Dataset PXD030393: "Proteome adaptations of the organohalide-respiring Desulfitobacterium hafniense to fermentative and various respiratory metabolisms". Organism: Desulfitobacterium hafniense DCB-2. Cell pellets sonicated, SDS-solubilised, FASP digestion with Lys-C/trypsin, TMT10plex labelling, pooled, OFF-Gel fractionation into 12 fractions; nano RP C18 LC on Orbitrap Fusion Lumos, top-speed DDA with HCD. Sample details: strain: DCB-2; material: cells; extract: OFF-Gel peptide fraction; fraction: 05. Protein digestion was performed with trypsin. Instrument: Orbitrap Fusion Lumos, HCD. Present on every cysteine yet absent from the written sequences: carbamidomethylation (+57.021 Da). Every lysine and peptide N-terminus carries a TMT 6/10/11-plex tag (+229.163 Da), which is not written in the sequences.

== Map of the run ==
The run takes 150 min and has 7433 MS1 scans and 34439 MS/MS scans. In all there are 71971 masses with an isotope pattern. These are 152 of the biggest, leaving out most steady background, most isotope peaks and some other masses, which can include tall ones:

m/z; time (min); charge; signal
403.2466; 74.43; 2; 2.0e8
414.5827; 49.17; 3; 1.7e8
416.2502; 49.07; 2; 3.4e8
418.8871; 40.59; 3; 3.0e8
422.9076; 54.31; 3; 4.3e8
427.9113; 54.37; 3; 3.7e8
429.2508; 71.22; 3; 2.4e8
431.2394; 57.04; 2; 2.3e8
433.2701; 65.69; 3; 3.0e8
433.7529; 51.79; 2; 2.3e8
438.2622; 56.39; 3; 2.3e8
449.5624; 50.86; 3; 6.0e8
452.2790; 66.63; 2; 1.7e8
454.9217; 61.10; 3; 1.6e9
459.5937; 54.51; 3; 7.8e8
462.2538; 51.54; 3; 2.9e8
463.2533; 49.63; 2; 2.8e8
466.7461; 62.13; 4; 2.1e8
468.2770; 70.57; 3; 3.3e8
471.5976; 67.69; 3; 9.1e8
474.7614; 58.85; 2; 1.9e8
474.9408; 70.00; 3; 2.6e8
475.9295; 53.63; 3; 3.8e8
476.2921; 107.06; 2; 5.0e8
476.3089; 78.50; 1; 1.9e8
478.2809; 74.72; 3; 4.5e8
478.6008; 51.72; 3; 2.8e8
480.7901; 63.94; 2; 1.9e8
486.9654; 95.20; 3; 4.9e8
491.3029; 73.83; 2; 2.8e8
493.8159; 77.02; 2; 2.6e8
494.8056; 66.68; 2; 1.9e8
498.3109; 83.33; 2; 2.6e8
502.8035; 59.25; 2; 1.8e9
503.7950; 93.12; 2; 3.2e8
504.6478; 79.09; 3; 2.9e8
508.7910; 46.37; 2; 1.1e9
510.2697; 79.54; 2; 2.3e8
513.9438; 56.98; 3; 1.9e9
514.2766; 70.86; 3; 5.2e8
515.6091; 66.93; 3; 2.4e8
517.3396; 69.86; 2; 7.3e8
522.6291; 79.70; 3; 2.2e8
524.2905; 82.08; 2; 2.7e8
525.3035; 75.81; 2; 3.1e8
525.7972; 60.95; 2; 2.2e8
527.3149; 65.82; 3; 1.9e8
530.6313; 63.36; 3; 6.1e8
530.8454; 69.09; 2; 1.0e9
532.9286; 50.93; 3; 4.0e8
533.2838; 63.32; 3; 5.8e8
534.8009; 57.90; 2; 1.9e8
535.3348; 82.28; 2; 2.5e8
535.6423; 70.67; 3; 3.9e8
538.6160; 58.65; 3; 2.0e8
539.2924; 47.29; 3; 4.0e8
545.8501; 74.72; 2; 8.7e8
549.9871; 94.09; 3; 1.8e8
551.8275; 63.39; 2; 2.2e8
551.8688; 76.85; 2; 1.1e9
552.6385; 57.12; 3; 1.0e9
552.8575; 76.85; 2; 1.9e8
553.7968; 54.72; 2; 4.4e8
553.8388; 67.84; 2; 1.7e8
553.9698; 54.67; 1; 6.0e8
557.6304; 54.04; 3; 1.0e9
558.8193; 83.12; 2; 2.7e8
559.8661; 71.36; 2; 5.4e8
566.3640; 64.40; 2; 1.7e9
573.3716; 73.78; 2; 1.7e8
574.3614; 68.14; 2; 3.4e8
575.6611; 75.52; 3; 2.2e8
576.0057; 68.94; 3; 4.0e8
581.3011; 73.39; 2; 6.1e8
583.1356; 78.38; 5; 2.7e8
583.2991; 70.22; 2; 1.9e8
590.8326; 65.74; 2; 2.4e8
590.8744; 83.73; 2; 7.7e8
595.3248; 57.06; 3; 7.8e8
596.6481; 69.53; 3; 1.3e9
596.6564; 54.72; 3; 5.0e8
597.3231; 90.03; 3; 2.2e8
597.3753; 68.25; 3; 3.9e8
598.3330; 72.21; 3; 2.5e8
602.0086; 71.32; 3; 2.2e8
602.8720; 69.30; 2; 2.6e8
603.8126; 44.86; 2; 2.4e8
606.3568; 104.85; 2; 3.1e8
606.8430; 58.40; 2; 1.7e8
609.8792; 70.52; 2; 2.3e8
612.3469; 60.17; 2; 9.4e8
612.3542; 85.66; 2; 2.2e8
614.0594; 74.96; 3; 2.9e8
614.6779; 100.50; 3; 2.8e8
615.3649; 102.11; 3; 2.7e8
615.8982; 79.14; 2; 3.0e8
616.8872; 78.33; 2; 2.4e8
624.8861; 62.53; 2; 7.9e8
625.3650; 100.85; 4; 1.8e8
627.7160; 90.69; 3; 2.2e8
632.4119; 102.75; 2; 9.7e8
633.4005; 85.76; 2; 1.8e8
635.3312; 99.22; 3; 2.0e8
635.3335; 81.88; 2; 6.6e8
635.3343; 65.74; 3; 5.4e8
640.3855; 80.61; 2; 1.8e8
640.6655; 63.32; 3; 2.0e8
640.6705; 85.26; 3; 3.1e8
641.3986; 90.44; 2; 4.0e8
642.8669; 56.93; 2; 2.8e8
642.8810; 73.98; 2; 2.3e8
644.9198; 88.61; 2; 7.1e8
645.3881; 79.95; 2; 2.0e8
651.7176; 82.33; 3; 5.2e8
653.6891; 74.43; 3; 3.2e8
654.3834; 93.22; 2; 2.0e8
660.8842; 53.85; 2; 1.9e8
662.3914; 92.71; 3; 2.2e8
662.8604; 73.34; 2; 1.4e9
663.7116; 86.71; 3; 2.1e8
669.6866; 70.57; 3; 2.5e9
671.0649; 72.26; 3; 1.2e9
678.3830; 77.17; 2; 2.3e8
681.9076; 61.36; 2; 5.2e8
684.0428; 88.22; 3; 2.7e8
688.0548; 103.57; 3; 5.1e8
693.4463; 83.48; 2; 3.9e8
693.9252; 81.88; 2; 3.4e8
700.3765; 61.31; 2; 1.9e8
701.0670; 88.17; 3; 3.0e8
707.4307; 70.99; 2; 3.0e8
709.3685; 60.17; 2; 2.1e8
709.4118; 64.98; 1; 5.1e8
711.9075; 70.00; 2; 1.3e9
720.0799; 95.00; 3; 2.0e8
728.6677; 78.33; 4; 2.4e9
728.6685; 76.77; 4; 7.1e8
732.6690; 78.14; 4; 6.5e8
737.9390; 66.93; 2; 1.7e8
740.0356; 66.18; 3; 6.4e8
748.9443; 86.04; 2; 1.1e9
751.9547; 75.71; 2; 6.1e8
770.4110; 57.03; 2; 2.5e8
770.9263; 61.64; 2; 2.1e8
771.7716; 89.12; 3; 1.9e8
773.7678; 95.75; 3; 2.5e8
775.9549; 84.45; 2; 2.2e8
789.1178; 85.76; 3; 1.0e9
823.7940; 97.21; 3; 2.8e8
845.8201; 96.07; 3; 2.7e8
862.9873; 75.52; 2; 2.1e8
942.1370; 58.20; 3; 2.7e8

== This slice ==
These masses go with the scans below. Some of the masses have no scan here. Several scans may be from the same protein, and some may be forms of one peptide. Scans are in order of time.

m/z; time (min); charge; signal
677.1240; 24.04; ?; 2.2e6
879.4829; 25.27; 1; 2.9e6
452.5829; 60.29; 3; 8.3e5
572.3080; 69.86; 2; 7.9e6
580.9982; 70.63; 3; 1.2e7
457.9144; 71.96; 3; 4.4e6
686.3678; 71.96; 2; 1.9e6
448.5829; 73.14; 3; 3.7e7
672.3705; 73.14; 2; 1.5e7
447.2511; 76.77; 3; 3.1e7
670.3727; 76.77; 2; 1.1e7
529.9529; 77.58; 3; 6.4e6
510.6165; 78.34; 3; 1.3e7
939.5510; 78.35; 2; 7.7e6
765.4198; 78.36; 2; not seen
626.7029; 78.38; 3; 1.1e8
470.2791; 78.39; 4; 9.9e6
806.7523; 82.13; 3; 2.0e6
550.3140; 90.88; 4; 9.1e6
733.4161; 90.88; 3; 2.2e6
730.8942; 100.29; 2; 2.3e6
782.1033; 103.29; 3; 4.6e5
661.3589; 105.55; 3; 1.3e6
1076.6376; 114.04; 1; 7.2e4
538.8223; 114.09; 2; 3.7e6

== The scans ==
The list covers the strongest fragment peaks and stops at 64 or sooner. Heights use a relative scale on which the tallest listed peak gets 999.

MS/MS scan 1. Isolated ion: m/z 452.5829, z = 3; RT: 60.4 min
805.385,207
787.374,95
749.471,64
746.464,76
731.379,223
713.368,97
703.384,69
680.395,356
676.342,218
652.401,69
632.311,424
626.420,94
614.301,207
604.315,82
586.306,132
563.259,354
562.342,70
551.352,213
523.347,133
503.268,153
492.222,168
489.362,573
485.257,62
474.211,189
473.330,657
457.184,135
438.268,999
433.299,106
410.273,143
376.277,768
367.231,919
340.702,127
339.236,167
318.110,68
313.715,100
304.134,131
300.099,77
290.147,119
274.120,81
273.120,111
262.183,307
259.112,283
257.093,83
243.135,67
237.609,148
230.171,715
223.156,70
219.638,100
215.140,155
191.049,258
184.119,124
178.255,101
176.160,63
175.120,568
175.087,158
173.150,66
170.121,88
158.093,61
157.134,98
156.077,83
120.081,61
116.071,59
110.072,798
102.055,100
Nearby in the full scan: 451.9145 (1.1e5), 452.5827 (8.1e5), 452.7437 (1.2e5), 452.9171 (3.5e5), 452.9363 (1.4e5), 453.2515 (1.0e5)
What it could be:
1. HAIELAW[Oxidation]DR - 90%
Source protein: Stage 0 sporulation protein A homolog (Dhaf_3481, B8FQ38)
Matched peaks:
m/z 102.055: immonium E
m/z 110.072: immonium H
m/z 158.093: y1-NH3+
m/z 175.120: y1+
m/z 184.119: b1++
m/z 215.140: IE-CO internal
m/z 219.638: b2++
m/z 230.171: whole tag
m/z 237.609: y3-H2O++
m/z 243.135: IE internal
m/z 273.120: y2-NH3+
m/z 274.120: AW[Oxidation] internal
m/z 290.147: y2+
m/z 318.110: W[Oxidation]D internal
m/z 339.236: a1+
m/z 340.702: b4++
m/z 367.231: b1+
m/z 410.273: a2+
m/z 438.268: b2+
m/z 474.211: y3-H2O+
m/z 492.222: y3+
m/z 551.352: b3+
m/z 563.259: y4+
m/z 652.401: a4+
m/z 676.342: y5+
m/z 680.395: b4+
m/z 787.374: y6-H2O+
m/z 805.385: y6+

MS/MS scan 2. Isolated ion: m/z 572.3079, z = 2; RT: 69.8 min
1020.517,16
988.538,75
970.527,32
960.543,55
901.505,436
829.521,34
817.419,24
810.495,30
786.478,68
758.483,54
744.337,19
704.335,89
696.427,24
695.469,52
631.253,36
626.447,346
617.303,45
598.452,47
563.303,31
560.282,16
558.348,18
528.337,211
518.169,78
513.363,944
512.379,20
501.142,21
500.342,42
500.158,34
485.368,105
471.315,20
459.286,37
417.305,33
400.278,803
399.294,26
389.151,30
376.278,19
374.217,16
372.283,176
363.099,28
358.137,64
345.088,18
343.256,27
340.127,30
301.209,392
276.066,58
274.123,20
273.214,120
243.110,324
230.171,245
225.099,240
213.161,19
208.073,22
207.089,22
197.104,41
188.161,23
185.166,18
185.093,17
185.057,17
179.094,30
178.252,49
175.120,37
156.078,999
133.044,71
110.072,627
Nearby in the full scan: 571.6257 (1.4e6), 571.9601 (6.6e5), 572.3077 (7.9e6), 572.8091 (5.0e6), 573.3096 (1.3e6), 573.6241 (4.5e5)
What it could be:
1. AVIICDSH - 99%
Source protein: Putative regulatory protein Dhaf_3895 (Dhaf_3895, B8FSC3)
Matched peaks:
m/z 110.072: immonium H
m/z 133.044: immonium C(cam)
m/z 156.078: y1+
m/z 185.166: VI-CO internal
m/z 213.161: VI internal
m/z 225.099: y2-H2O+
m/z 230.171: whole tag
m/z 243.110: y2+
m/z 273.214: a1+
m/z 274.123: IC internal
m/z 276.066: CD internal
m/z 301.209: b1+
m/z 340.127: y3-H2O+
m/z 345.088: CDS-H2O internal
m/z 358.137: y3+
m/z 363.099: CDS internal
m/z 372.283: a2+
m/z 389.151: ICD internal
m/z 400.278: b2+
m/z 485.368: a3+
m/z 500.158: y4-H2O+
m/z 513.363: b3+
m/z 518.169: y4+
m/z 563.303: precursor-H2O++
m/z 598.452: a4+
m/z 626.447: b4+
m/z 631.253: y5+
m/z 744.337: y6+
m/z 758.483: a5+
m/z 786.478: b5+
m/z 901.505: b6+
m/z 960.543: a7+
m/z 970.527: b7-H2O+
m/z 988.538: b7+

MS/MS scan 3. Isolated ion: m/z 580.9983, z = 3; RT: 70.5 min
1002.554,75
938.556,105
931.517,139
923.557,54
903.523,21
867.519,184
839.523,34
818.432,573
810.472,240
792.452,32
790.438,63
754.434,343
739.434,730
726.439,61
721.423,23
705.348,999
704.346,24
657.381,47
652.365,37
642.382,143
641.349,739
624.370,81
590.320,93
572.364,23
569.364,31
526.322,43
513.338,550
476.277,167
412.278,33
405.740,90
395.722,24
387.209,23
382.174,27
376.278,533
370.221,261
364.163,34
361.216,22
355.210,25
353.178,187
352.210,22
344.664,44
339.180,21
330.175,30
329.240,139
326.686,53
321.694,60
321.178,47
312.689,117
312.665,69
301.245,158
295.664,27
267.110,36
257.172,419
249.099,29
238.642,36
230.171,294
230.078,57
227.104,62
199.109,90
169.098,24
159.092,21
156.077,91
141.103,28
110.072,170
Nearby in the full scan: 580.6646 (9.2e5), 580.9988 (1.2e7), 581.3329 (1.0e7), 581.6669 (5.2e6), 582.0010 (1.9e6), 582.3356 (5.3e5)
What it could be:
1. VM[Oxidation]NDIIAPEHK - 99%
Source protein: Peptidase C14, ICE, catalytic subunit p20, active site (Dhaf_4147, B8FTR3)
Matched peaks:
m/z 110.072: immonium H
m/z 141.103: AP-CO internal
m/z 169.098: AP internal
m/z 199.109: PE-CO internal
m/z 227.104: PE internal
m/z 230.078: ND internal
m/z 230.171: whole tag
m/z 249.099: EH-H2O internal
m/z 257.172: y2++
m/z 267.110: EH internal
m/z 301.245: a1+
m/z 312.689: y3-H2O++
m/z 321.694: y3++
m/z 329.240: b1+
m/z 361.216: y4-H2O++
m/z 364.163: PEH internal
m/z 370.221: y4++
m/z 376.278: y1+
m/z 405.740: y5++
m/z 412.278: b2-CH4SO+
m/z 476.277: b2+
m/z 513.338: y2+
m/z 526.322: b3-CH4SO+
m/z 590.320: b3+
m/z 624.370: y3-H2O+
m/z 641.349: b4-CH4SO+
m/z 642.382: y3+
m/z 705.348: b4+
m/z 721.423: y4-H2O+
m/z 739.434: y4+
m/z 754.434: b5-CH4SO+
m/z 790.438: a5+
m/z 810.472: y5+
m/z 818.432: b5+
m/z 867.519: b6-CH4SO+
m/z 903.523: a6+
m/z 923.557: y6+
m/z 931.517: b6+
m/z 938.556: b7-CH4SO+
m/z 1002.554: b7+

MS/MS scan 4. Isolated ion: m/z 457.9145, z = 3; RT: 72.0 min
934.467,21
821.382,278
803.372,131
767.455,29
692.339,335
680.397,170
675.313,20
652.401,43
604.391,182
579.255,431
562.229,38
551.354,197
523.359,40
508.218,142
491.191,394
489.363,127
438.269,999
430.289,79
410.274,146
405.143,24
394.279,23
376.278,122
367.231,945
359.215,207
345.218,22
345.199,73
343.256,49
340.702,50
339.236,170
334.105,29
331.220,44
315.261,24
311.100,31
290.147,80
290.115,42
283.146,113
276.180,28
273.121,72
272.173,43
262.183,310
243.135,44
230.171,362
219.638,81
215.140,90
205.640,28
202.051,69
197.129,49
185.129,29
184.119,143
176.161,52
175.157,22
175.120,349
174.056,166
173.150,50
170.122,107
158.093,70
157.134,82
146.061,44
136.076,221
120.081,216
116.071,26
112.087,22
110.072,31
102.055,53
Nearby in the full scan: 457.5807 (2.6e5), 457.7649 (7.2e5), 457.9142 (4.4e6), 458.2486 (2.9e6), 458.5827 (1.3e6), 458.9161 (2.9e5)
Compared with scan 1, the neutral mass is about 15.99 Da heavier. Shared peaks include that scan's b1++, b2+, b2++, b3+, b4+, b4++, y1+ and y2+. Shifted by that mass: scan 1's y3+ to 508.218, y4+ to 579.255, y5+ to 692.339, y6+ to 821.382.
What it could be:
1. HAIELAW[Dioxidation]DR - 90%
Source protein: Stage 0 sporulation protein A homolog (Dhaf_3481, B8FQ38)
Matched peaks:
m/z 102.055: immonium E
m/z 110.072: immonium H
m/z 112.087: immonium R-NH3
m/z 157.134: AI-CO internal
m/z 158.093: y1-NH3+
m/z 175.120: y1+
m/z 184.119: b1++
m/z 185.129: AI internal
m/z 215.140: IE-CO internal
m/z 219.638: b2++
m/z 230.171: whole tag
m/z 243.135: IE internal
m/z 273.121: y2-NH3+
m/z 276.180: b3++
m/z 290.115: AW[Dioxidation] internal
m/z 290.147: y2+
m/z 334.105: W[Dioxidation]D internal
m/z 339.236: a1+
m/z 340.702: b4++
m/z 367.231: b1+
m/z 405.143: AW[Dioxidation]D internal
m/z 410.274: a2+
m/z 438.269: b2+
m/z 491.191: y3-NH3+
m/z 508.218: y3+
m/z 523.359: a3+
m/z 551.354: b3+
m/z 562.229: y4-NH3+
m/z 579.255: y4+
m/z 652.401: a4+
m/z 675.313: y5-NH3+
m/z 680.397: b4+
m/z 692.339: y5+
m/z 803.372: y6-H2O+
m/z 821.382: y6+
m/z 934.467: y7+

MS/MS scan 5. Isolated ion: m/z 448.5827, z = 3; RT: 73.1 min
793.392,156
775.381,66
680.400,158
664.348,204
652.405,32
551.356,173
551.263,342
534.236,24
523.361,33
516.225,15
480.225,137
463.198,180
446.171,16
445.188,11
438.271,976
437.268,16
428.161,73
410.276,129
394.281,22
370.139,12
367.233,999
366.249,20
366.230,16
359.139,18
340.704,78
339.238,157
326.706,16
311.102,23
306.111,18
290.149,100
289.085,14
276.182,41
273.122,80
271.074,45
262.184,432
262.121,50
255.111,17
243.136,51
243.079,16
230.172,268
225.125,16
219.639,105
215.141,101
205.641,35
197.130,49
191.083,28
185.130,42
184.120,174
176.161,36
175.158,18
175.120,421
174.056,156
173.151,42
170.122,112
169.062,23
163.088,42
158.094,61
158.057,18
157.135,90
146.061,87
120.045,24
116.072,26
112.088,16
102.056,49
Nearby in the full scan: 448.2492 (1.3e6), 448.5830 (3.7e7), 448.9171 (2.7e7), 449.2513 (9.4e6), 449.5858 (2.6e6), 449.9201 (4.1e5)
Relative to scan 1, the neutral mass is about 12.00 Da lighter. The peaks in common include that scan's b1++, b2+, b2++, b3+, b4+, b4++, y1+ and y2+. Shifted by that mass: that scan's y3+ to 480.225, y4+ to 551.263, y5+ to 664.348, y6+ to 793.392.
What it could be:
1. HAIELAW[Trp->Kynurenin]DR - 90%
Source protein: Stage 0 sporulation protein A homolog (Dhaf_3481, B8FQ38)
Matched peaks:
m/z 102.056: immonium E
m/z 112.088: immonium R-NH3
m/z 157.135: AI-CO internal
m/z 158.094: y1-NH3+
m/z 175.120: y1+
m/z 184.120: b1++
m/z 185.130: AI internal
m/z 215.141: IE-CO internal
m/z 219.639: b2++
m/z 225.125: IE-H2O internal
m/z 230.172: whole tag
m/z 243.136: IE internal
m/z 262.121: AW[Trp->Kynurenin] internal
m/z 273.122: y2-NH3+
m/z 276.182: b3++
m/z 290.149: y2+
m/z 306.111: W[Trp->Kynurenin]D internal
m/z 339.238: a1+
m/z 340.704: b4++
m/z 367.233: b1+
m/z 410.276: a2+
m/z 438.271: b2+
m/z 463.198: y3-NH3+
m/z 480.225: y3+
m/z 523.361: a3+
m/z 534.236: y4-NH3+
m/z 551.263: y4+
m/z 551.356: b3+
m/z 652.405: a4+
m/z 664.348: y5+
m/z 680.400: b4+
m/z 775.381: y6-H2O+
m/z 793.392: y6+

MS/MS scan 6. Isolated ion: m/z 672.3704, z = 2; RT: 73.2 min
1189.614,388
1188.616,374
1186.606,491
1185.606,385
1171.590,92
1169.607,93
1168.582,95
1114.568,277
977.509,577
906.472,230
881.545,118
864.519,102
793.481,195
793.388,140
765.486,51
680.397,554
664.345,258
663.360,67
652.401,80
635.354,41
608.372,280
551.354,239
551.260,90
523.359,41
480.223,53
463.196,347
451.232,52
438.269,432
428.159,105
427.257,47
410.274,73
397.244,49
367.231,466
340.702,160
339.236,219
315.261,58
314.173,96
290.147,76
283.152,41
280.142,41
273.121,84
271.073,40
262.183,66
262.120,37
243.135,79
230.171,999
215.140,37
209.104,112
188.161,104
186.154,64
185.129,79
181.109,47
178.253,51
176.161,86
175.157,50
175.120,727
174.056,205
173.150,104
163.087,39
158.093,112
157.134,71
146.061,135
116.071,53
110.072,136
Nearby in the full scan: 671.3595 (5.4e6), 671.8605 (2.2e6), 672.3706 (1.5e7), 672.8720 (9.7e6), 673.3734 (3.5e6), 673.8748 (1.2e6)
Same neutral mass as scan 5, at another charge and at about the same time. Shared peaks include scan 5's b4+, b4++, y1+, y2+, y3+, y4+, y5+ and y6+.
What it could be:
1. HAIELAW[Trp->Kynurenin]DR - 90%
Source protein: Stage 0 sporulation protein A homolog (Dhaf_3481, B8FQ38)
Matched peaks:
m/z 110.072: immonium H
m/z 157.134: AI-CO internal
m/z 158.093: y1-NH3+
m/z 175.120: y1+
m/z 185.129: AI internal
m/z 215.140: IE-CO internal
m/z 230.171: whole tag
m/z 243.135: IE internal
m/z 262.120: AW[Trp->Kynurenin] internal
m/z 273.121: y2-NH3+
m/z 290.147: y2+
m/z 314.173: AIE internal
m/z 339.236: a1+
m/z 340.702: b4++
m/z 367.231: b1+
m/z 397.244: b5++
m/z 410.274: a2+
m/z 427.257: AIEL internal
m/z 438.269: b2+
m/z 463.196: y3-NH3+
m/z 480.223: y3+
m/z 523.359: a3+
m/z 551.260: y4+
m/z 551.354: b3+
m/z 652.401: a4+
m/z 663.360: precursor-H2O++
m/z 664.345: y5+
m/z 680.397: b4+
m/z 765.486: a5+
m/z 793.388: y6+
m/z 793.481: b5+
m/z 864.519: b6+
m/z 906.472: y7+
m/z 977.509: y8+

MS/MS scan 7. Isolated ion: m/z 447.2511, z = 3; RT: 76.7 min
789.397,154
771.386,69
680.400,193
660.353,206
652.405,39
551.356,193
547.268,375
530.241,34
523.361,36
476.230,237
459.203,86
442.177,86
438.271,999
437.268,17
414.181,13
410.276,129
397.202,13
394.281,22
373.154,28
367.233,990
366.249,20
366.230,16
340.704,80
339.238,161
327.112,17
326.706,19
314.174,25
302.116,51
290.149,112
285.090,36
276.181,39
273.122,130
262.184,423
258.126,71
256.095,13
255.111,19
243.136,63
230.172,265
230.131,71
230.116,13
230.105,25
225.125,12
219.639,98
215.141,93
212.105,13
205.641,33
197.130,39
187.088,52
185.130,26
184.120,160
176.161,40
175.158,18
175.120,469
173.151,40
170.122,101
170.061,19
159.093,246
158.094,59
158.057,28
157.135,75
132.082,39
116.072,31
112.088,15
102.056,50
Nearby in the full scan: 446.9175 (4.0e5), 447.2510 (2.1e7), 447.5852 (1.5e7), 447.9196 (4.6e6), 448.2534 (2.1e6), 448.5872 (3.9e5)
Against scan 6, the neutral mass is about 3.99 Da lighter. The peaks in common include that scan's b1+, b2+, b3+, b4+, b4++, y1+ and y2+. Shifted by that mass: that scan's y3+ to 476.230, y4+ to 547.268, y5+ to 660.353, y6+ to 789.397.
What it could be:
1. HAIELAWDR - 99%
Source protein: Stage 0 sporulation protein A homolog (Dhaf_3481, B8FQ38)
Matched peaks:
m/z 102.056: immonium E
m/z 112.088: immonium R-NH3
m/z 157.135: AI-CO internal
m/z 158.094: y1-NH3+
m/z 159.093: immonium W
m/z 175.120: y1+
m/z 184.120: b1++
m/z 185.130: AI internal
m/z 215.141: IE-CO internal
m/z 219.639: b2++
m/z 225.125: IE-H2O internal
m/z 230.105: y3-NH3++
m/z 230.131: AW-CO internal
m/z 230.172: whole tag
m/z 243.136: IE internal
m/z 258.126: AW internal
m/z 273.122: y2-NH3+
m/z 276.181: b3++
m/z 290.149: y2+
m/z 302.116: WD internal
m/z 314.174: AIE internal
m/z 339.238: a1+
m/z 340.704: b4++
m/z 367.233: b1+
m/z 373.154: AWD internal
m/z 410.276: a2+
m/z 438.271: b2+
m/z 459.203: y3-NH3+
m/z 476.230: y3+
m/z 523.361: a3+
m/z 530.241: y4-NH3+
m/z 547.268: y4+
m/z 551.356: b3+
m/z 652.405: a4+
m/z 660.353: y5+
m/z 680.400: b4+
m/z 771.386: y6-H2O+
m/z 789.397: y6+

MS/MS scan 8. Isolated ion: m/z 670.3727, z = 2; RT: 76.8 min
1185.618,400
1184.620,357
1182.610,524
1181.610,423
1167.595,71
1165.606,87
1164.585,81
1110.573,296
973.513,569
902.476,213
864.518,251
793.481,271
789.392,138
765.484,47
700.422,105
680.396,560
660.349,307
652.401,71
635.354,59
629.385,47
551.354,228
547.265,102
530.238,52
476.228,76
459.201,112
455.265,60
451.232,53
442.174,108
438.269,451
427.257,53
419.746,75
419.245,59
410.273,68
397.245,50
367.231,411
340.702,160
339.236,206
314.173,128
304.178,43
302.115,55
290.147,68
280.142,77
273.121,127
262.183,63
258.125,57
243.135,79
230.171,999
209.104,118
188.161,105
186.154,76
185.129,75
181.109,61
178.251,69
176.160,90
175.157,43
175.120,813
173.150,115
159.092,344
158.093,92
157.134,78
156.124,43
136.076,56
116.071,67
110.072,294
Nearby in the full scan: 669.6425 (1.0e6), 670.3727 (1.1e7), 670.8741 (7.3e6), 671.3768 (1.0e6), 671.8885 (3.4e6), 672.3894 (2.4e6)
The same neutral mass as scan 7, at another charge and at about the same time. Recurring here: that scan's b4+, b4++, y1+, y2+, y3+, y4+, y5+ and y6+.
What it could be:
1. HAIELAWDR - 99%
Source protein: Stage 0 sporulation protein A homolog (Dhaf_3481, B8FQ38)
Matched peaks:
m/z 110.072: immonium H
m/z 157.134: AI-CO internal
m/z 158.093: y1-NH3+
m/z 159.092: immonium W
m/z 175.120: y1+
m/z 185.129: AI internal
m/z 230.171: whole tag
m/z 243.135: IE internal
m/z 258.125: AW internal
m/z 273.121: y2-NH3+
m/z 290.147: y2+
m/z 302.115: WD internal
m/z 314.173: AIE internal
m/z 339.236: a1+
m/z 340.702: b4++
m/z 367.231: b1+
m/z 397.245: b5++
m/z 410.273: a2+
m/z 427.257: AIEL internal
m/z 438.269: b2+
m/z 459.201: y3-NH3+
m/z 476.228: y3+
m/z 530.238: y4-NH3+
m/z 547.265: y4+
m/z 551.354: b3+
m/z 652.401: a4+
m/z 660.349: y5+
m/z 680.396: b4+
m/z 765.484: a5+
m/z 789.392: y6+
m/z 793.481: b5+
m/z 864.518: b6+
m/z 902.476: y7+
m/z 973.513: y8+

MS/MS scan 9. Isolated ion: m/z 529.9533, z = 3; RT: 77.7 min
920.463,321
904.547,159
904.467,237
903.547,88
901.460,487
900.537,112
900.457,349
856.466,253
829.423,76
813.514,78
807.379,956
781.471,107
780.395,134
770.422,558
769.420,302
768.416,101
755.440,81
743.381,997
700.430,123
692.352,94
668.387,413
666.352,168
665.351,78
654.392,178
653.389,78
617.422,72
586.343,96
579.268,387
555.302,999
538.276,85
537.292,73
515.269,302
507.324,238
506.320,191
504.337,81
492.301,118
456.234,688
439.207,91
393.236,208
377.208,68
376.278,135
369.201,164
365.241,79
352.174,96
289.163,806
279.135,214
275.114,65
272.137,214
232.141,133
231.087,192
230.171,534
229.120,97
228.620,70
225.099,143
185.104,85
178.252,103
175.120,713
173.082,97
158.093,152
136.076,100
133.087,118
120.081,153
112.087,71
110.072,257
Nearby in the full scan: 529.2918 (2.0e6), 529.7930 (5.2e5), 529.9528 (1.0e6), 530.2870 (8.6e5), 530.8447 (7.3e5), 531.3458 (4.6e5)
What it could be:
1. M[Oxidation]SDLDLIVSHGR - 99%
Source protein: Peptidase C14, ICE, catalytic subunit p20, active site (Dhaf_4147, B8FTR3)
Matched peaks:
m/z 110.072: immonium H
m/z 112.087: immonium R-NH3
m/z 158.093: y1-NH3+
m/z 175.120: y1+
m/z 185.104: y3++
m/z 228.620: y4++
m/z 230.171: whole tag
m/z 232.141: y2+
m/z 352.174: y3-NH3+
m/z 369.201: y3+
m/z 377.208: b1+
m/z 439.207: y4-NH3+
m/z 456.234: y4+
m/z 515.269: b3-CH4SO+
m/z 537.292: y5-H2O+
m/z 538.276: y5-NH3+
m/z 555.302: y5+
m/z 579.268: b3+
m/z 668.387: y6+
m/z 692.352: b4+
m/z 743.381: b5-CH4SO+
m/z 781.471: y7+
m/z 807.379: b5+
m/z 856.466: b6-CH4SO+
m/z 920.463: b6+

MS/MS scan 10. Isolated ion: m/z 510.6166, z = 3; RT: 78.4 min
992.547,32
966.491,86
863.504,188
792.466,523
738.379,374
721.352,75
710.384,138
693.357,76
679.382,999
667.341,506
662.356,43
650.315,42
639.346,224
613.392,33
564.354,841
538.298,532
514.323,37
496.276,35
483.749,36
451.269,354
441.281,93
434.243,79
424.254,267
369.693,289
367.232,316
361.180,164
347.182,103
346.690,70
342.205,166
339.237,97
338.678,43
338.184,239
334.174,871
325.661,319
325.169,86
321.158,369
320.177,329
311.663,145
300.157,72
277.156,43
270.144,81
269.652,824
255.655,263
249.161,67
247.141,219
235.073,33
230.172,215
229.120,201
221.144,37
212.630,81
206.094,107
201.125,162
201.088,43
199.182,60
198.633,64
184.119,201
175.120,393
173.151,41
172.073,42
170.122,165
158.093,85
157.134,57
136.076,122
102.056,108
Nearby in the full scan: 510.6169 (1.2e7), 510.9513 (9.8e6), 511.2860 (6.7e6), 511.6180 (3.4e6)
What it could be:
1. HGNEALDLIYR - 99%
Source protein: Stage 0 sporulation protein A homolog (Dhaf_3481, B8FQ38)
Matched peaks:
m/z 102.056: immonium E
m/z 136.076: immonium Y
m/z 158.093: y1-NH3+
m/z 172.073: GN internal
m/z 175.120: y1+
m/z 184.119: b1++
m/z 201.088: EA internal
m/z 201.125: LD-CO internal
m/z 212.630: b2++
m/z 229.120: LD internal
m/z 230.172: whole tag
m/z 249.161: IY-CO internal
m/z 269.652: b3++
m/z 277.156: IY internal
m/z 300.157: ALD internal
m/z 320.177: y2-H2O+
m/z 321.158: y2-NH3+
m/z 325.169: b4-H2O++
m/z 325.661: b4-NH3++
m/z 334.174: b4++
m/z 338.184: y2+
m/z 339.237: a1+
m/z 342.205: LDL internal
m/z 361.180: b5-NH3++
m/z 367.232: b1+
m/z 369.693: b5++
m/z 424.254: b2+
m/z 434.243: y3-NH3+
m/z 451.269: y3+
m/z 483.749: b7++
m/z 538.298: b3+
m/z 564.354: y4+
m/z 639.346: a4+
m/z 650.315: b4-NH3+
m/z 662.356: y5-NH3+
m/z 667.341: b4+
m/z 679.382: y5+
m/z 710.384: a5+
m/z 721.352: b5-NH3+
m/z 738.379: b5+
m/z 792.466: y6+
m/z 863.504: y7+
m/z 966.491: b7+
m/z 992.547: y8+

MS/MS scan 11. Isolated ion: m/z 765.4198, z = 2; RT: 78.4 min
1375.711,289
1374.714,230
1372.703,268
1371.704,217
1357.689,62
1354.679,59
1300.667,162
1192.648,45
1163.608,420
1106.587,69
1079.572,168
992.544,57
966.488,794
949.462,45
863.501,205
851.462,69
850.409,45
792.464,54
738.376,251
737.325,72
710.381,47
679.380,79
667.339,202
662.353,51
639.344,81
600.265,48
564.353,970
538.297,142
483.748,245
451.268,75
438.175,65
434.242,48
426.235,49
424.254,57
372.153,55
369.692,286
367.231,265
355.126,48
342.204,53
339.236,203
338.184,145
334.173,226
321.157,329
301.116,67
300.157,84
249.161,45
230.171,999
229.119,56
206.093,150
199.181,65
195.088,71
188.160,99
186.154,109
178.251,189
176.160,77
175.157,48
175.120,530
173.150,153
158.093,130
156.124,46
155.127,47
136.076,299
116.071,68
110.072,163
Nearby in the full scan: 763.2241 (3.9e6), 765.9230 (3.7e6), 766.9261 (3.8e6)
Same neutral mass as scan 10, in a different charge state and at about the same time. The peaks in common include scan 10's y1+, y2+, y3+, y4+, y5+, y6+, y7+ and y8+.
What it could be:
1. HGNEALDLIYR - 99%
Source protein: Stage 0 sporulation protein A homolog (Dhaf_3481, B8FQ38)
Matched peaks:
m/z 110.072: immonium H
m/z 136.076: immonium Y
m/z 158.093: y1-NH3+
m/z 175.120: y1+
m/z 229.119: LD internal
m/z 230.171: whole tag
m/z 300.157: ALD internal
m/z 301.116: GNE internal
m/z 321.157: y2-NH3+
m/z 338.184: y2+
m/z 339.236: a1+
m/z 342.204: LDL internal
m/z 367.231: b1+
m/z 369.692: b5++
m/z 372.153: GNEA internal
m/z 424.254: b2+
m/z 426.235: b6++
m/z 434.242: y3-NH3+
m/z 451.268: y3+
m/z 483.748: b7++
m/z 538.297: b3+
m/z 564.353: y4+
m/z 639.344: a4+
m/z 662.353: y5-NH3+
m/z 667.339: b4+
m/z 679.380: y5+
m/z 710.381: a5+
m/z 738.376: b5+
m/z 792.464: y6+
m/z 851.462: b6+
m/z 863.501: y7+
m/z 949.462: b7-NH3+
m/z 966.488: b7+
m/z 992.544: y8+
m/z 1079.572: b8+
m/z 1106.587: y9+
m/z 1163.608: y10+
m/z 1192.648: b9+

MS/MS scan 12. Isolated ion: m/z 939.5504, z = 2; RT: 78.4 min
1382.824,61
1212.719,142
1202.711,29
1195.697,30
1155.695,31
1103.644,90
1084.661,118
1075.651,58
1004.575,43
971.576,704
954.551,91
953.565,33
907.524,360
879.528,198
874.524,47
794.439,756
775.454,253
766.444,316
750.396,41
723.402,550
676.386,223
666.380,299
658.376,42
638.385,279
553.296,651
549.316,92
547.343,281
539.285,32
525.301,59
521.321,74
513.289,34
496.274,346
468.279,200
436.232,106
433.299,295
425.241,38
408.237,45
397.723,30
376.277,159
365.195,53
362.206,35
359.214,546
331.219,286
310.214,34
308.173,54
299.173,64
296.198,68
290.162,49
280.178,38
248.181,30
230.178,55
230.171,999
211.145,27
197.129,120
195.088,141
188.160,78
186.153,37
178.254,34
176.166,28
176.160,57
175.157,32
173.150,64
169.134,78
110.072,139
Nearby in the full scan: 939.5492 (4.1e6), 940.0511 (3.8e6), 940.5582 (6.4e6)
What it could be:
1. EHGIGALPVVENGK - 99%
Source protein: CBS domain containing protein (Dhaf_4941, B8G0J8)
Matched peaks:
m/z 110.072: immonium H
m/z 169.134: PV-CO internal
m/z 195.088: HG internal
m/z 197.129: PV internal
m/z 211.145: LP internal
m/z 230.171: whole tag
m/z 296.198: PVV internal
m/z 299.173: GIGA internal
m/z 308.173: HGI internal
m/z 310.214: LPV internal
m/z 331.219: a1+
m/z 359.214: b1+
m/z 365.195: HGIG internal
m/z 376.277: y1+
m/z 425.241: PVVE internal
m/z 433.299: y2+
m/z 468.279: a2+
m/z 496.274: b2+
m/z 525.301: a3+
m/z 539.285: PVVEN internal
m/z 547.343: y3+
m/z 553.296: b3+
m/z 638.385: a4+
m/z 658.376: y4-H2O+
m/z 666.380: b4+
m/z 676.386: y4+
m/z 723.402: b5+
m/z 766.444: a6+
m/z 775.454: y5+
m/z 794.439: b6+
m/z 874.524: y6+
m/z 879.528: a7+
m/z 907.524: b7+
m/z 953.565: y7-H2O+
m/z 954.551: y7-NH3+
m/z 971.576: y7+
m/z 1004.575: b8+
m/z 1075.651: a9+
m/z 1084.661: y8+
m/z 1103.644: b9+
m/z 1155.695: y9+
m/z 1195.697: y10-NH3+
m/z 1202.711: b10+
m/z 1212.719: y10+
m/z 1382.824: y12+

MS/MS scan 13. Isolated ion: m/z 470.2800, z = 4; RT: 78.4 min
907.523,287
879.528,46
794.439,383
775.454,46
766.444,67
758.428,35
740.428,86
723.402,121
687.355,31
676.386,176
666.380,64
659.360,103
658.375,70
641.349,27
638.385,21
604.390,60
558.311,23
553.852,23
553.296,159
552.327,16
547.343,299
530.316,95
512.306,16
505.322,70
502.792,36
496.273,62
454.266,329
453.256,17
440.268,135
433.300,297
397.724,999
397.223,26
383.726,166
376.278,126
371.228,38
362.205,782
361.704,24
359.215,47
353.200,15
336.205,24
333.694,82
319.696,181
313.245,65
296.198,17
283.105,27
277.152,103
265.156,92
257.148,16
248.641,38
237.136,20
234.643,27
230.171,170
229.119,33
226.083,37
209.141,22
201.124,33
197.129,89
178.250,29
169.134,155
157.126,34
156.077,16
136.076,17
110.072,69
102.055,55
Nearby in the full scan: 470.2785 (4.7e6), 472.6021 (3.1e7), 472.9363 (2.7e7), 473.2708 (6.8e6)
Same neutral mass as scan 12, at another charge and at about the same time. Shared peaks include that scan's b5+, b6+, b7+, y1+, y2+, y3+, y4+ and y5+.
What it could be:
1. EHGIGALPVVENGK - 99%
Source protein: CBS domain containing protein (Dhaf_4941, B8G0J8)
Matched peaks:
m/z 102.055: immonium E
m/z 110.072: immonium H
m/z 169.134: PV-CO internal
m/z 197.129: PV internal
m/z 201.124: VE-CO internal
m/z 229.119: VE internal
m/z 230.171: whole tag
m/z 248.641: b2++
m/z 277.152: b3++
m/z 296.198: PVV internal
m/z 333.694: b4++
m/z 353.200: b5-H2O++
m/z 359.215: b1+
m/z 362.205: b5++
m/z 376.278: y1+
m/z 397.724: b6++
m/z 433.300: y2+
m/z 454.266: b7++
m/z 496.273: b2+
m/z 502.792: b8++
m/z 530.316: y3-NH3+
m/z 547.343: y3+
m/z 552.327: b9++
m/z 553.296: b3+
m/z 638.385: a4+
m/z 658.375: y4-H2O+
m/z 659.360: y4-NH3+
m/z 666.380: b4+
m/z 676.386: y4+
m/z 723.402: b5+
m/z 758.428: y5-NH3+
m/z 766.444: a6+
m/z 775.454: y5+
m/z 794.439: b6+
m/z 879.528: a7+
m/z 907.523: b7+

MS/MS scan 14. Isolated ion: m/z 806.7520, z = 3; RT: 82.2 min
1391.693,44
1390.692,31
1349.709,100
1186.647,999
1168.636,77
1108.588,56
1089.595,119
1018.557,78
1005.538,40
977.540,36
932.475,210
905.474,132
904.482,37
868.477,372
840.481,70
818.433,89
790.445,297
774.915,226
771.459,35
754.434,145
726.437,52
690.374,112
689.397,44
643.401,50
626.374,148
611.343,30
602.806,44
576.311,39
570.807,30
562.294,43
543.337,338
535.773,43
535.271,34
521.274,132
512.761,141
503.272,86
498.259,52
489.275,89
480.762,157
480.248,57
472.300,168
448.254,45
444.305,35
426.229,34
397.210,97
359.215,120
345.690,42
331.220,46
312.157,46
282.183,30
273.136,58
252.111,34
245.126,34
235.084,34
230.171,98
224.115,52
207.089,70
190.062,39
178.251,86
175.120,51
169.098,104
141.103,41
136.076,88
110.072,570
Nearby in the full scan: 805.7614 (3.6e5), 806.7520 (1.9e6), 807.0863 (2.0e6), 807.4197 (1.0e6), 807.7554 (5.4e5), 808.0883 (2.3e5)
What it could be:
1. ELAM[Oxidation]QNHYPAIDTLQSVSR - 99%
Source protein: Peptidase C14, ICE, catalytic subunit p20, active site (Dhaf_4147, B8FTR3)
Matched peaks:
m/z 110.072: immonium H
m/z 136.076: immonium Y
m/z 141.103: PA-CO internal
m/z 169.098: PA internal
m/z 175.120: y1+
m/z 224.115: NH-CO internal
m/z 230.171: whole tag
m/z 245.126: y2-NH3+
m/z 252.111: NH internal
m/z 282.183: PAI internal
m/z 331.220: a1+
m/z 359.215: b1+
m/z 397.210: PAID internal
m/z 444.305: a2+
m/z 448.254: y4+
m/z 472.300: b2+
m/z 498.259: PAIDT internal
m/z 535.271: b7++
m/z 535.773: b7++ M+1
m/z 543.337: b3+
m/z 576.311: y5+
m/z 611.343: PAIDTL internal
m/z 626.374: b4-CH4SO+
m/z 689.397: y6+
m/z 690.374: b4+
m/z 754.434: b5-CH4SO+
m/z 790.445: y7+
m/z 818.433: b5+
m/z 868.477: b6-CH4SO+
m/z 904.482: a6+
m/z 905.474: y8+
m/z 932.475: b6+
m/z 1005.538: b7-CH4SO+
m/z 1018.557: y9+
m/z 1089.595: y10+
m/z 1168.636: y11-H2O+
m/z 1186.647: y11+
m/z 1349.709: y12+

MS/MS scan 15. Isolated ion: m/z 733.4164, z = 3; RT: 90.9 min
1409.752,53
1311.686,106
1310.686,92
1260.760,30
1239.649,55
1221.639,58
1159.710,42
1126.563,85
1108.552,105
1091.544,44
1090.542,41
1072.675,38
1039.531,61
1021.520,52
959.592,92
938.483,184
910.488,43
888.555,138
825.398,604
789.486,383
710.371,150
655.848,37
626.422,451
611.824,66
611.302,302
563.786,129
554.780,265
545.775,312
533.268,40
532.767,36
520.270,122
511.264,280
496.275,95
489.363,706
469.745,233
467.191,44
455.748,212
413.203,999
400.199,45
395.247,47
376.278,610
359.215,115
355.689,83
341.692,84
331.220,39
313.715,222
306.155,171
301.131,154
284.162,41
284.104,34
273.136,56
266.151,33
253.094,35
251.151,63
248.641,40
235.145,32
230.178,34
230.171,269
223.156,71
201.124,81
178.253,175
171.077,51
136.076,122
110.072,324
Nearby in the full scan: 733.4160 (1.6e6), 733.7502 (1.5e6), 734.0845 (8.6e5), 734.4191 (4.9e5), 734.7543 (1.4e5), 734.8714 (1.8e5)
What it could be:
1. EHDVDITSLAVYHLK - 99%
Source protein: CBS domain containing protein (Dhaf_4941, B8G0J8)
Matched peaks:
m/z 110.072: immonium H
m/z 136.076: immonium Y
m/z 201.124: SL internal
m/z 223.156: HL-CO internal
m/z 230.171: whole tag
m/z 248.641: b2++
m/z 251.151: HL internal
m/z 253.094: HD internal
m/z 273.136: YH-CO internal
m/z 301.131: YH internal
m/z 306.155: b3++
m/z 313.715: y3++
m/z 331.220: a1+
m/z 355.689: b4++
m/z 359.215: b1+
m/z 376.278: y1+
m/z 395.247: y4++
m/z 400.199: VYH internal
m/z 413.203: b5++
m/z 467.191: HDVD internal
m/z 469.745: b6++
m/z 489.363: y2+
m/z 496.275: b2+
m/z 511.264: b7-H2O++
m/z 520.270: b7++
m/z 554.780: b8-H2O++
m/z 563.786: b8++
m/z 611.302: b3+
m/z 626.422: y3+
m/z 655.848: b10++
m/z 710.371: b4+
m/z 789.486: y4+
m/z 825.398: b5+
m/z 888.555: y5+
m/z 910.488: a6+
m/z 938.483: b6+
m/z 959.592: y6+
m/z 1021.520: b7-H2O+
m/z 1039.531: b7+
m/z 1072.675: y7+
m/z 1108.552: b8-H2O+
m/z 1126.563: b8+
m/z 1159.710: y8+
m/z 1221.639: b9-H2O+
m/z 1239.649: b9+
m/z 1260.760: y9+
m/z 1310.686: b10+
m/z 1311.686: b10+ M+1
m/z 1409.752: b11+

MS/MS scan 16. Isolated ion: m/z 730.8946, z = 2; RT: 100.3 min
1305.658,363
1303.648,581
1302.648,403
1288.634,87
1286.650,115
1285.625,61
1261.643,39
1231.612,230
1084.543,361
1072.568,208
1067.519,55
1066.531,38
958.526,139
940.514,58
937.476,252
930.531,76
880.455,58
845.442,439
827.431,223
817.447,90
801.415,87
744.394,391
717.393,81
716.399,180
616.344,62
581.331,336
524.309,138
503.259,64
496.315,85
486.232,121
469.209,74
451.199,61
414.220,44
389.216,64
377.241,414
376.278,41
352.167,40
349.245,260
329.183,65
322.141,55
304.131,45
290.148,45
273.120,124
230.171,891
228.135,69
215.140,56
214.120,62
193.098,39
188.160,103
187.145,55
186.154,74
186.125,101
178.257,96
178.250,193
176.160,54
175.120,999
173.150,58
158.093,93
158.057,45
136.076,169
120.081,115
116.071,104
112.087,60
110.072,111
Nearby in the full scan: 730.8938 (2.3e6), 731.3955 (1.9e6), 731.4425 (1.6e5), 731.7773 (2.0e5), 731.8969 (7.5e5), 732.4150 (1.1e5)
What it could be:
1. FFGYTINVDR - 99%
Source protein: Stage 0 sporulation protein A homolog (Dhaf_3481, B8FQ38)
Matched peaks:
m/z 112.087: immonium R-NH3
m/z 120.081: immonium F
m/z 136.076: immonium Y
m/z 158.093: y1-NH3+
m/z 175.120: y1+
m/z 186.125: NV-CO internal
m/z 187.145: TI-CO internal
m/z 214.120: NV internal
m/z 215.140: TI internal
m/z 228.135: IN internal
m/z 230.171: whole tag
m/z 273.120: y2-NH3+
m/z 290.148: y2+
m/z 304.131: GYT-H2O internal
m/z 322.141: GYT internal
m/z 329.183: TIN internal
m/z 349.245: a1+
m/z 377.241: b1+
m/z 389.216: y3+
m/z 469.209: FGYT internal
m/z 486.232: y4-NH3+
m/z 496.315: a2+
m/z 503.259: y4+
m/z 524.309: b2+
m/z 581.331: b3+
m/z 616.344: y5+
m/z 716.399: a4+
m/z 717.393: y6+
m/z 744.394: b4+
m/z 817.447: a5+
m/z 827.431: b5-H2O+
m/z 845.442: b5+
m/z 880.455: y7+
m/z 930.531: a6+
m/z 937.476: y8+
m/z 940.514: b6-H2O+
m/z 958.526: b6+
m/z 1066.531: y9-H2O+
m/z 1067.519: y9-NH3+
m/z 1072.568: b7+
m/z 1084.543: y9+

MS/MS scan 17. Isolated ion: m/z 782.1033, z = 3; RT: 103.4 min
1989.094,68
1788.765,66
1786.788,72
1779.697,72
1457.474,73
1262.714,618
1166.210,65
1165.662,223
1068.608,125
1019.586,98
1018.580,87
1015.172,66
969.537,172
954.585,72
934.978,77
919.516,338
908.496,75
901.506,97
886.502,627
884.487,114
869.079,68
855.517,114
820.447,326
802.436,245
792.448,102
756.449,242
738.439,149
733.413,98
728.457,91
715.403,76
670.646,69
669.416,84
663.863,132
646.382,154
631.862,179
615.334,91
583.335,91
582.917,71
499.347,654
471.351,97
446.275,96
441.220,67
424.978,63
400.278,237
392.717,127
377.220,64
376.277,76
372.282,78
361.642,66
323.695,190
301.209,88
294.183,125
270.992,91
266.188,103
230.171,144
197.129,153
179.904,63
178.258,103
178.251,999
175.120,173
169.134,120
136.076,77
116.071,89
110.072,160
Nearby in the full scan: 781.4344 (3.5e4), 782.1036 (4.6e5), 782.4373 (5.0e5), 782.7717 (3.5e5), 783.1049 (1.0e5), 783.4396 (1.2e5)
What it could be:
1. AVVM[Oxidation]SSVVPPVM[Oxidation]PTLESLAR - 99%
Source protein: Type III pantothenate kinase (coaX, B8FZE5)
Matched peaks:
m/z 175.120: y1+
m/z 230.171: whole tag
m/z 294.183: VPP internal
m/z 301.209: b1+
m/z 372.282: a2+
m/z 400.278: b2+
m/z 441.220: PPVM[Oxidation] internal
m/z 446.275: y4+
m/z 471.351: a3+
m/z 499.347: b3+
m/z 583.335: y11-CH4SO++
m/z 615.334: y11++
m/z 631.862: y12-CH4SO++
m/z 646.382: b4+
m/z 663.863: y12++
m/z 669.416: b5-CH4SO+
m/z 715.403: b5-H2O+
m/z 733.413: b5+
m/z 756.449: b6-CH4SO+
m/z 792.448: a6+
m/z 802.436: b6-H2O+
m/z 820.447: b6+
m/z 855.517: b7-CH4SO+
m/z 886.502: y8+
m/z 901.506: b7-H2O+
m/z 919.516: b7+
m/z 954.585: b8-CH4SO+
m/z 969.537: y9-CH4SO+
m/z 1018.580: b8+
m/z 1019.586: b8+ M+1
m/z 1068.608: y10-CH4SO+
m/z 1165.662: y11-CH4SO+
m/z 1262.714: y12-CH4SO+

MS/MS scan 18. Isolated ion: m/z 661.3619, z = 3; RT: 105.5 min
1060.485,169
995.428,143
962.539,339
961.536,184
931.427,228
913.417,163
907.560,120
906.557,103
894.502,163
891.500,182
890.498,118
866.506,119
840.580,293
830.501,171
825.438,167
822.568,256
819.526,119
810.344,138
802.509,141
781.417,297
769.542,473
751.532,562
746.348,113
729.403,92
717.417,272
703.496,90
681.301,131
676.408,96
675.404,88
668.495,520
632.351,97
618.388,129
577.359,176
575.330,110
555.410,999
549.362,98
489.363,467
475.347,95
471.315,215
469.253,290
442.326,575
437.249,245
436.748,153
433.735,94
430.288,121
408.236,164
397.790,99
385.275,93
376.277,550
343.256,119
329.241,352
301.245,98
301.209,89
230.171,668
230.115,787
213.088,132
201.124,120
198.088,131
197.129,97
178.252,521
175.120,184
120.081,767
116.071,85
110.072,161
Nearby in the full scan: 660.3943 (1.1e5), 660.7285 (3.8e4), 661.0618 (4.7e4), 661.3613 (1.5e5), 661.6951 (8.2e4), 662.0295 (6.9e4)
What it could be:
1. VIILTAFGQENM[Dioxidation]TQR - 90%
Source protein: Stage 0 sporulation protein A homolog (Dhaf_3481, B8FQ38)
Matched peaks:
m/z 120.081: immonium F
m/z 175.120: y1+
m/z 230.171: whole tag
m/z 301.245: a1+
m/z 329.241: b1+
m/z 442.326: b2+
m/z 555.410: b3+
m/z 668.495: b4+
m/z 681.301: y5+
m/z 751.532: b5-H2O+
m/z 769.542: b5+
m/z 810.344: y6+
m/z 822.568: b6-H2O+
m/z 840.580: b6+
m/z 995.428: y8+

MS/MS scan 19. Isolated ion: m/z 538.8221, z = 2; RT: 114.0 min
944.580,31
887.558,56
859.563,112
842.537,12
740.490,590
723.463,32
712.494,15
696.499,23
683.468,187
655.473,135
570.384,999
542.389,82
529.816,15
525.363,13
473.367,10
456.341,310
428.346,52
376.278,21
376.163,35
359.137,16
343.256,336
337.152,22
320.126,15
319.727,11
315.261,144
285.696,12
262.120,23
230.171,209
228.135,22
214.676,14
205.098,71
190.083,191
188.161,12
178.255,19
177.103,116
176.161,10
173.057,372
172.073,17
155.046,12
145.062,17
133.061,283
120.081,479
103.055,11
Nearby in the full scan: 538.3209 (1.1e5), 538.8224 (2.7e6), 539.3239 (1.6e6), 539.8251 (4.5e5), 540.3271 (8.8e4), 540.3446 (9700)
What it could be:
1. LINIGFGN - 99%
Source protein: Putative regulatory protein Dhaf_3895 (Dhaf_3895, B8FSC3)
Matched peaks:
m/z 120.081: immonium F
m/z 133.061: y1+
m/z 172.073: y2-H2O+
m/z 173.057: y2-NH3+
m/z 177.103: GF-CO internal
m/z 190.083: y2+
m/z 205.098: GF internal
m/z 228.135: IN internal
m/z 230.171: whole tag
m/z 262.120: GFG internal
m/z 315.261: a1+
m/z 320.126: y3-NH3+
m/z 337.152: y3+
m/z 343.256: b1+
m/z 376.163: y4-H2O+
m/z 428.346: a2+
m/z 456.341: b2+
m/z 529.816: precursor-H2O++
m/z 542.389: a3+
m/z 570.384: b3+
m/z 655.473: a4+
m/z 683.468: b4+
m/z 712.494: a5+
m/z 723.463: b5-NH3+
m/z 740.490: b5+
m/z 859.563: a6+
m/z 887.558: b6+
m/z 944.580: b7+

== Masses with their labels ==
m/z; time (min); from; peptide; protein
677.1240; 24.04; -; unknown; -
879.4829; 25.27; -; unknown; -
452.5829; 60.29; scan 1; HAIELAW[Oxidation]DR; Stage 0 sporulation protein A homolog (B8FQ38)
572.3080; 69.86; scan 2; AVIICDSH; Dhaf_3895
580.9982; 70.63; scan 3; VM[Oxidation]NDIIAPEHK; Peptidase C14, ICE, catalytic subunit p20, active site (B8FTR3)
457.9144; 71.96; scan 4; HAIELAW[Dioxidation]DR; Stage 0 sporulation protein A homolog (B8FQ38)
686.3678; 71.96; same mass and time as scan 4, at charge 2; HAIELAW[Dioxidation]DR; Stage 0 sporulation protein A homolog (B8FQ38)
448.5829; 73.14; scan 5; HAIELAW[Trp->Kynurenin]DR; Stage 0 sporulation protein A homolog (B8FQ38)
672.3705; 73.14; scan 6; HAIELAW[Trp->Kynurenin]DR; Stage 0 sporulation protein A homolog (B8FQ38)
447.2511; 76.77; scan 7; HAIELAWDR; Stage 0 sporulation protein A homolog (B8FQ38)
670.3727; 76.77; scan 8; HAIELAWDR; Stage 0 sporulation protein A homolog (B8FQ38)
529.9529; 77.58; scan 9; M[Oxidation]SDLDLIVSHGR; Peptidase C14, ICE, catalytic subunit p20, active site (B8FTR3)
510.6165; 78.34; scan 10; HGNEALDLIYR; Stage 0 sporulation protein A homolog (B8FQ38)
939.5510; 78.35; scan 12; EHGIGALPVVENGK; CBS domain containing protein (B8G0J8)
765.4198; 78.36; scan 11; HGNEALDLIYR; Stage 0 sporulation protein A homolog (B8FQ38)
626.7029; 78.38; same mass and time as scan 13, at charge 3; EHGIGALPVVENGK; CBS domain containing protein (B8G0J8)
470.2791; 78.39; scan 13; EHGIGALPVVENGK; CBS domain containing protein (B8G0J8)
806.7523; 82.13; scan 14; ELAM[Oxidation]QNHYPAIDTLQSVSR; Peptidase C14, ICE, catalytic subunit p20, active site (B8FTR3)
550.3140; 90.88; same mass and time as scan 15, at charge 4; EHDVDITSLAVYHLK; CBS domain containing protein (B8G0J8)
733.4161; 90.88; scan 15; EHDVDITSLAVYHLK; CBS domain containing protein (B8G0J8)
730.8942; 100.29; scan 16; FFGYTINVDR; Stage 0 sporulation protein A homolog (B8FQ38)
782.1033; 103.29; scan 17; AVVM[Oxidation]SSVVPPVM[Oxidation]PTLESLAR; coaX
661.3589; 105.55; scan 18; VIILTAFGQENM[Dioxidation]TQR; Stage 0 sporulation protein A homolog (B8FQ38)
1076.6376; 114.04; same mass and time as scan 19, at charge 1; LINIGFGN; Dhaf_3895
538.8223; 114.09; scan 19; LINIGFGN; Dhaf_3895

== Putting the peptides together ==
- Scans 1, 4, 5, 6, 7, 8, 10, 11, 16 and 18: 4 peptides of Stage 0 sporulation protein A homolog (Dhaf_3481, B8FQ38). These scans cover residues 38-48, 81-95, 224-232 and 241-250 of its 272 residues.
- Scans 2 and 19: 2 peptides of Putative regulatory protein Dhaf_3895 (Dhaf_3895, B8FSC3). These scans cover residues 5-12 and 54-61 of its 91 residues.
- Scans 3, 9 and 14: 3 peptides of Peptidase C14, ICE, catalytic subunit p20, active site (Dhaf_4147, B8FTR3). These scans cover residues 11-22 and 335-364 of its 433 residues.
- Scans 12, 13 and 15: 2 peptides of CBS domain containing protein (Dhaf_4941, B8G0J8). These scans cover residues 103-116 and 163-177 of its 208 residues.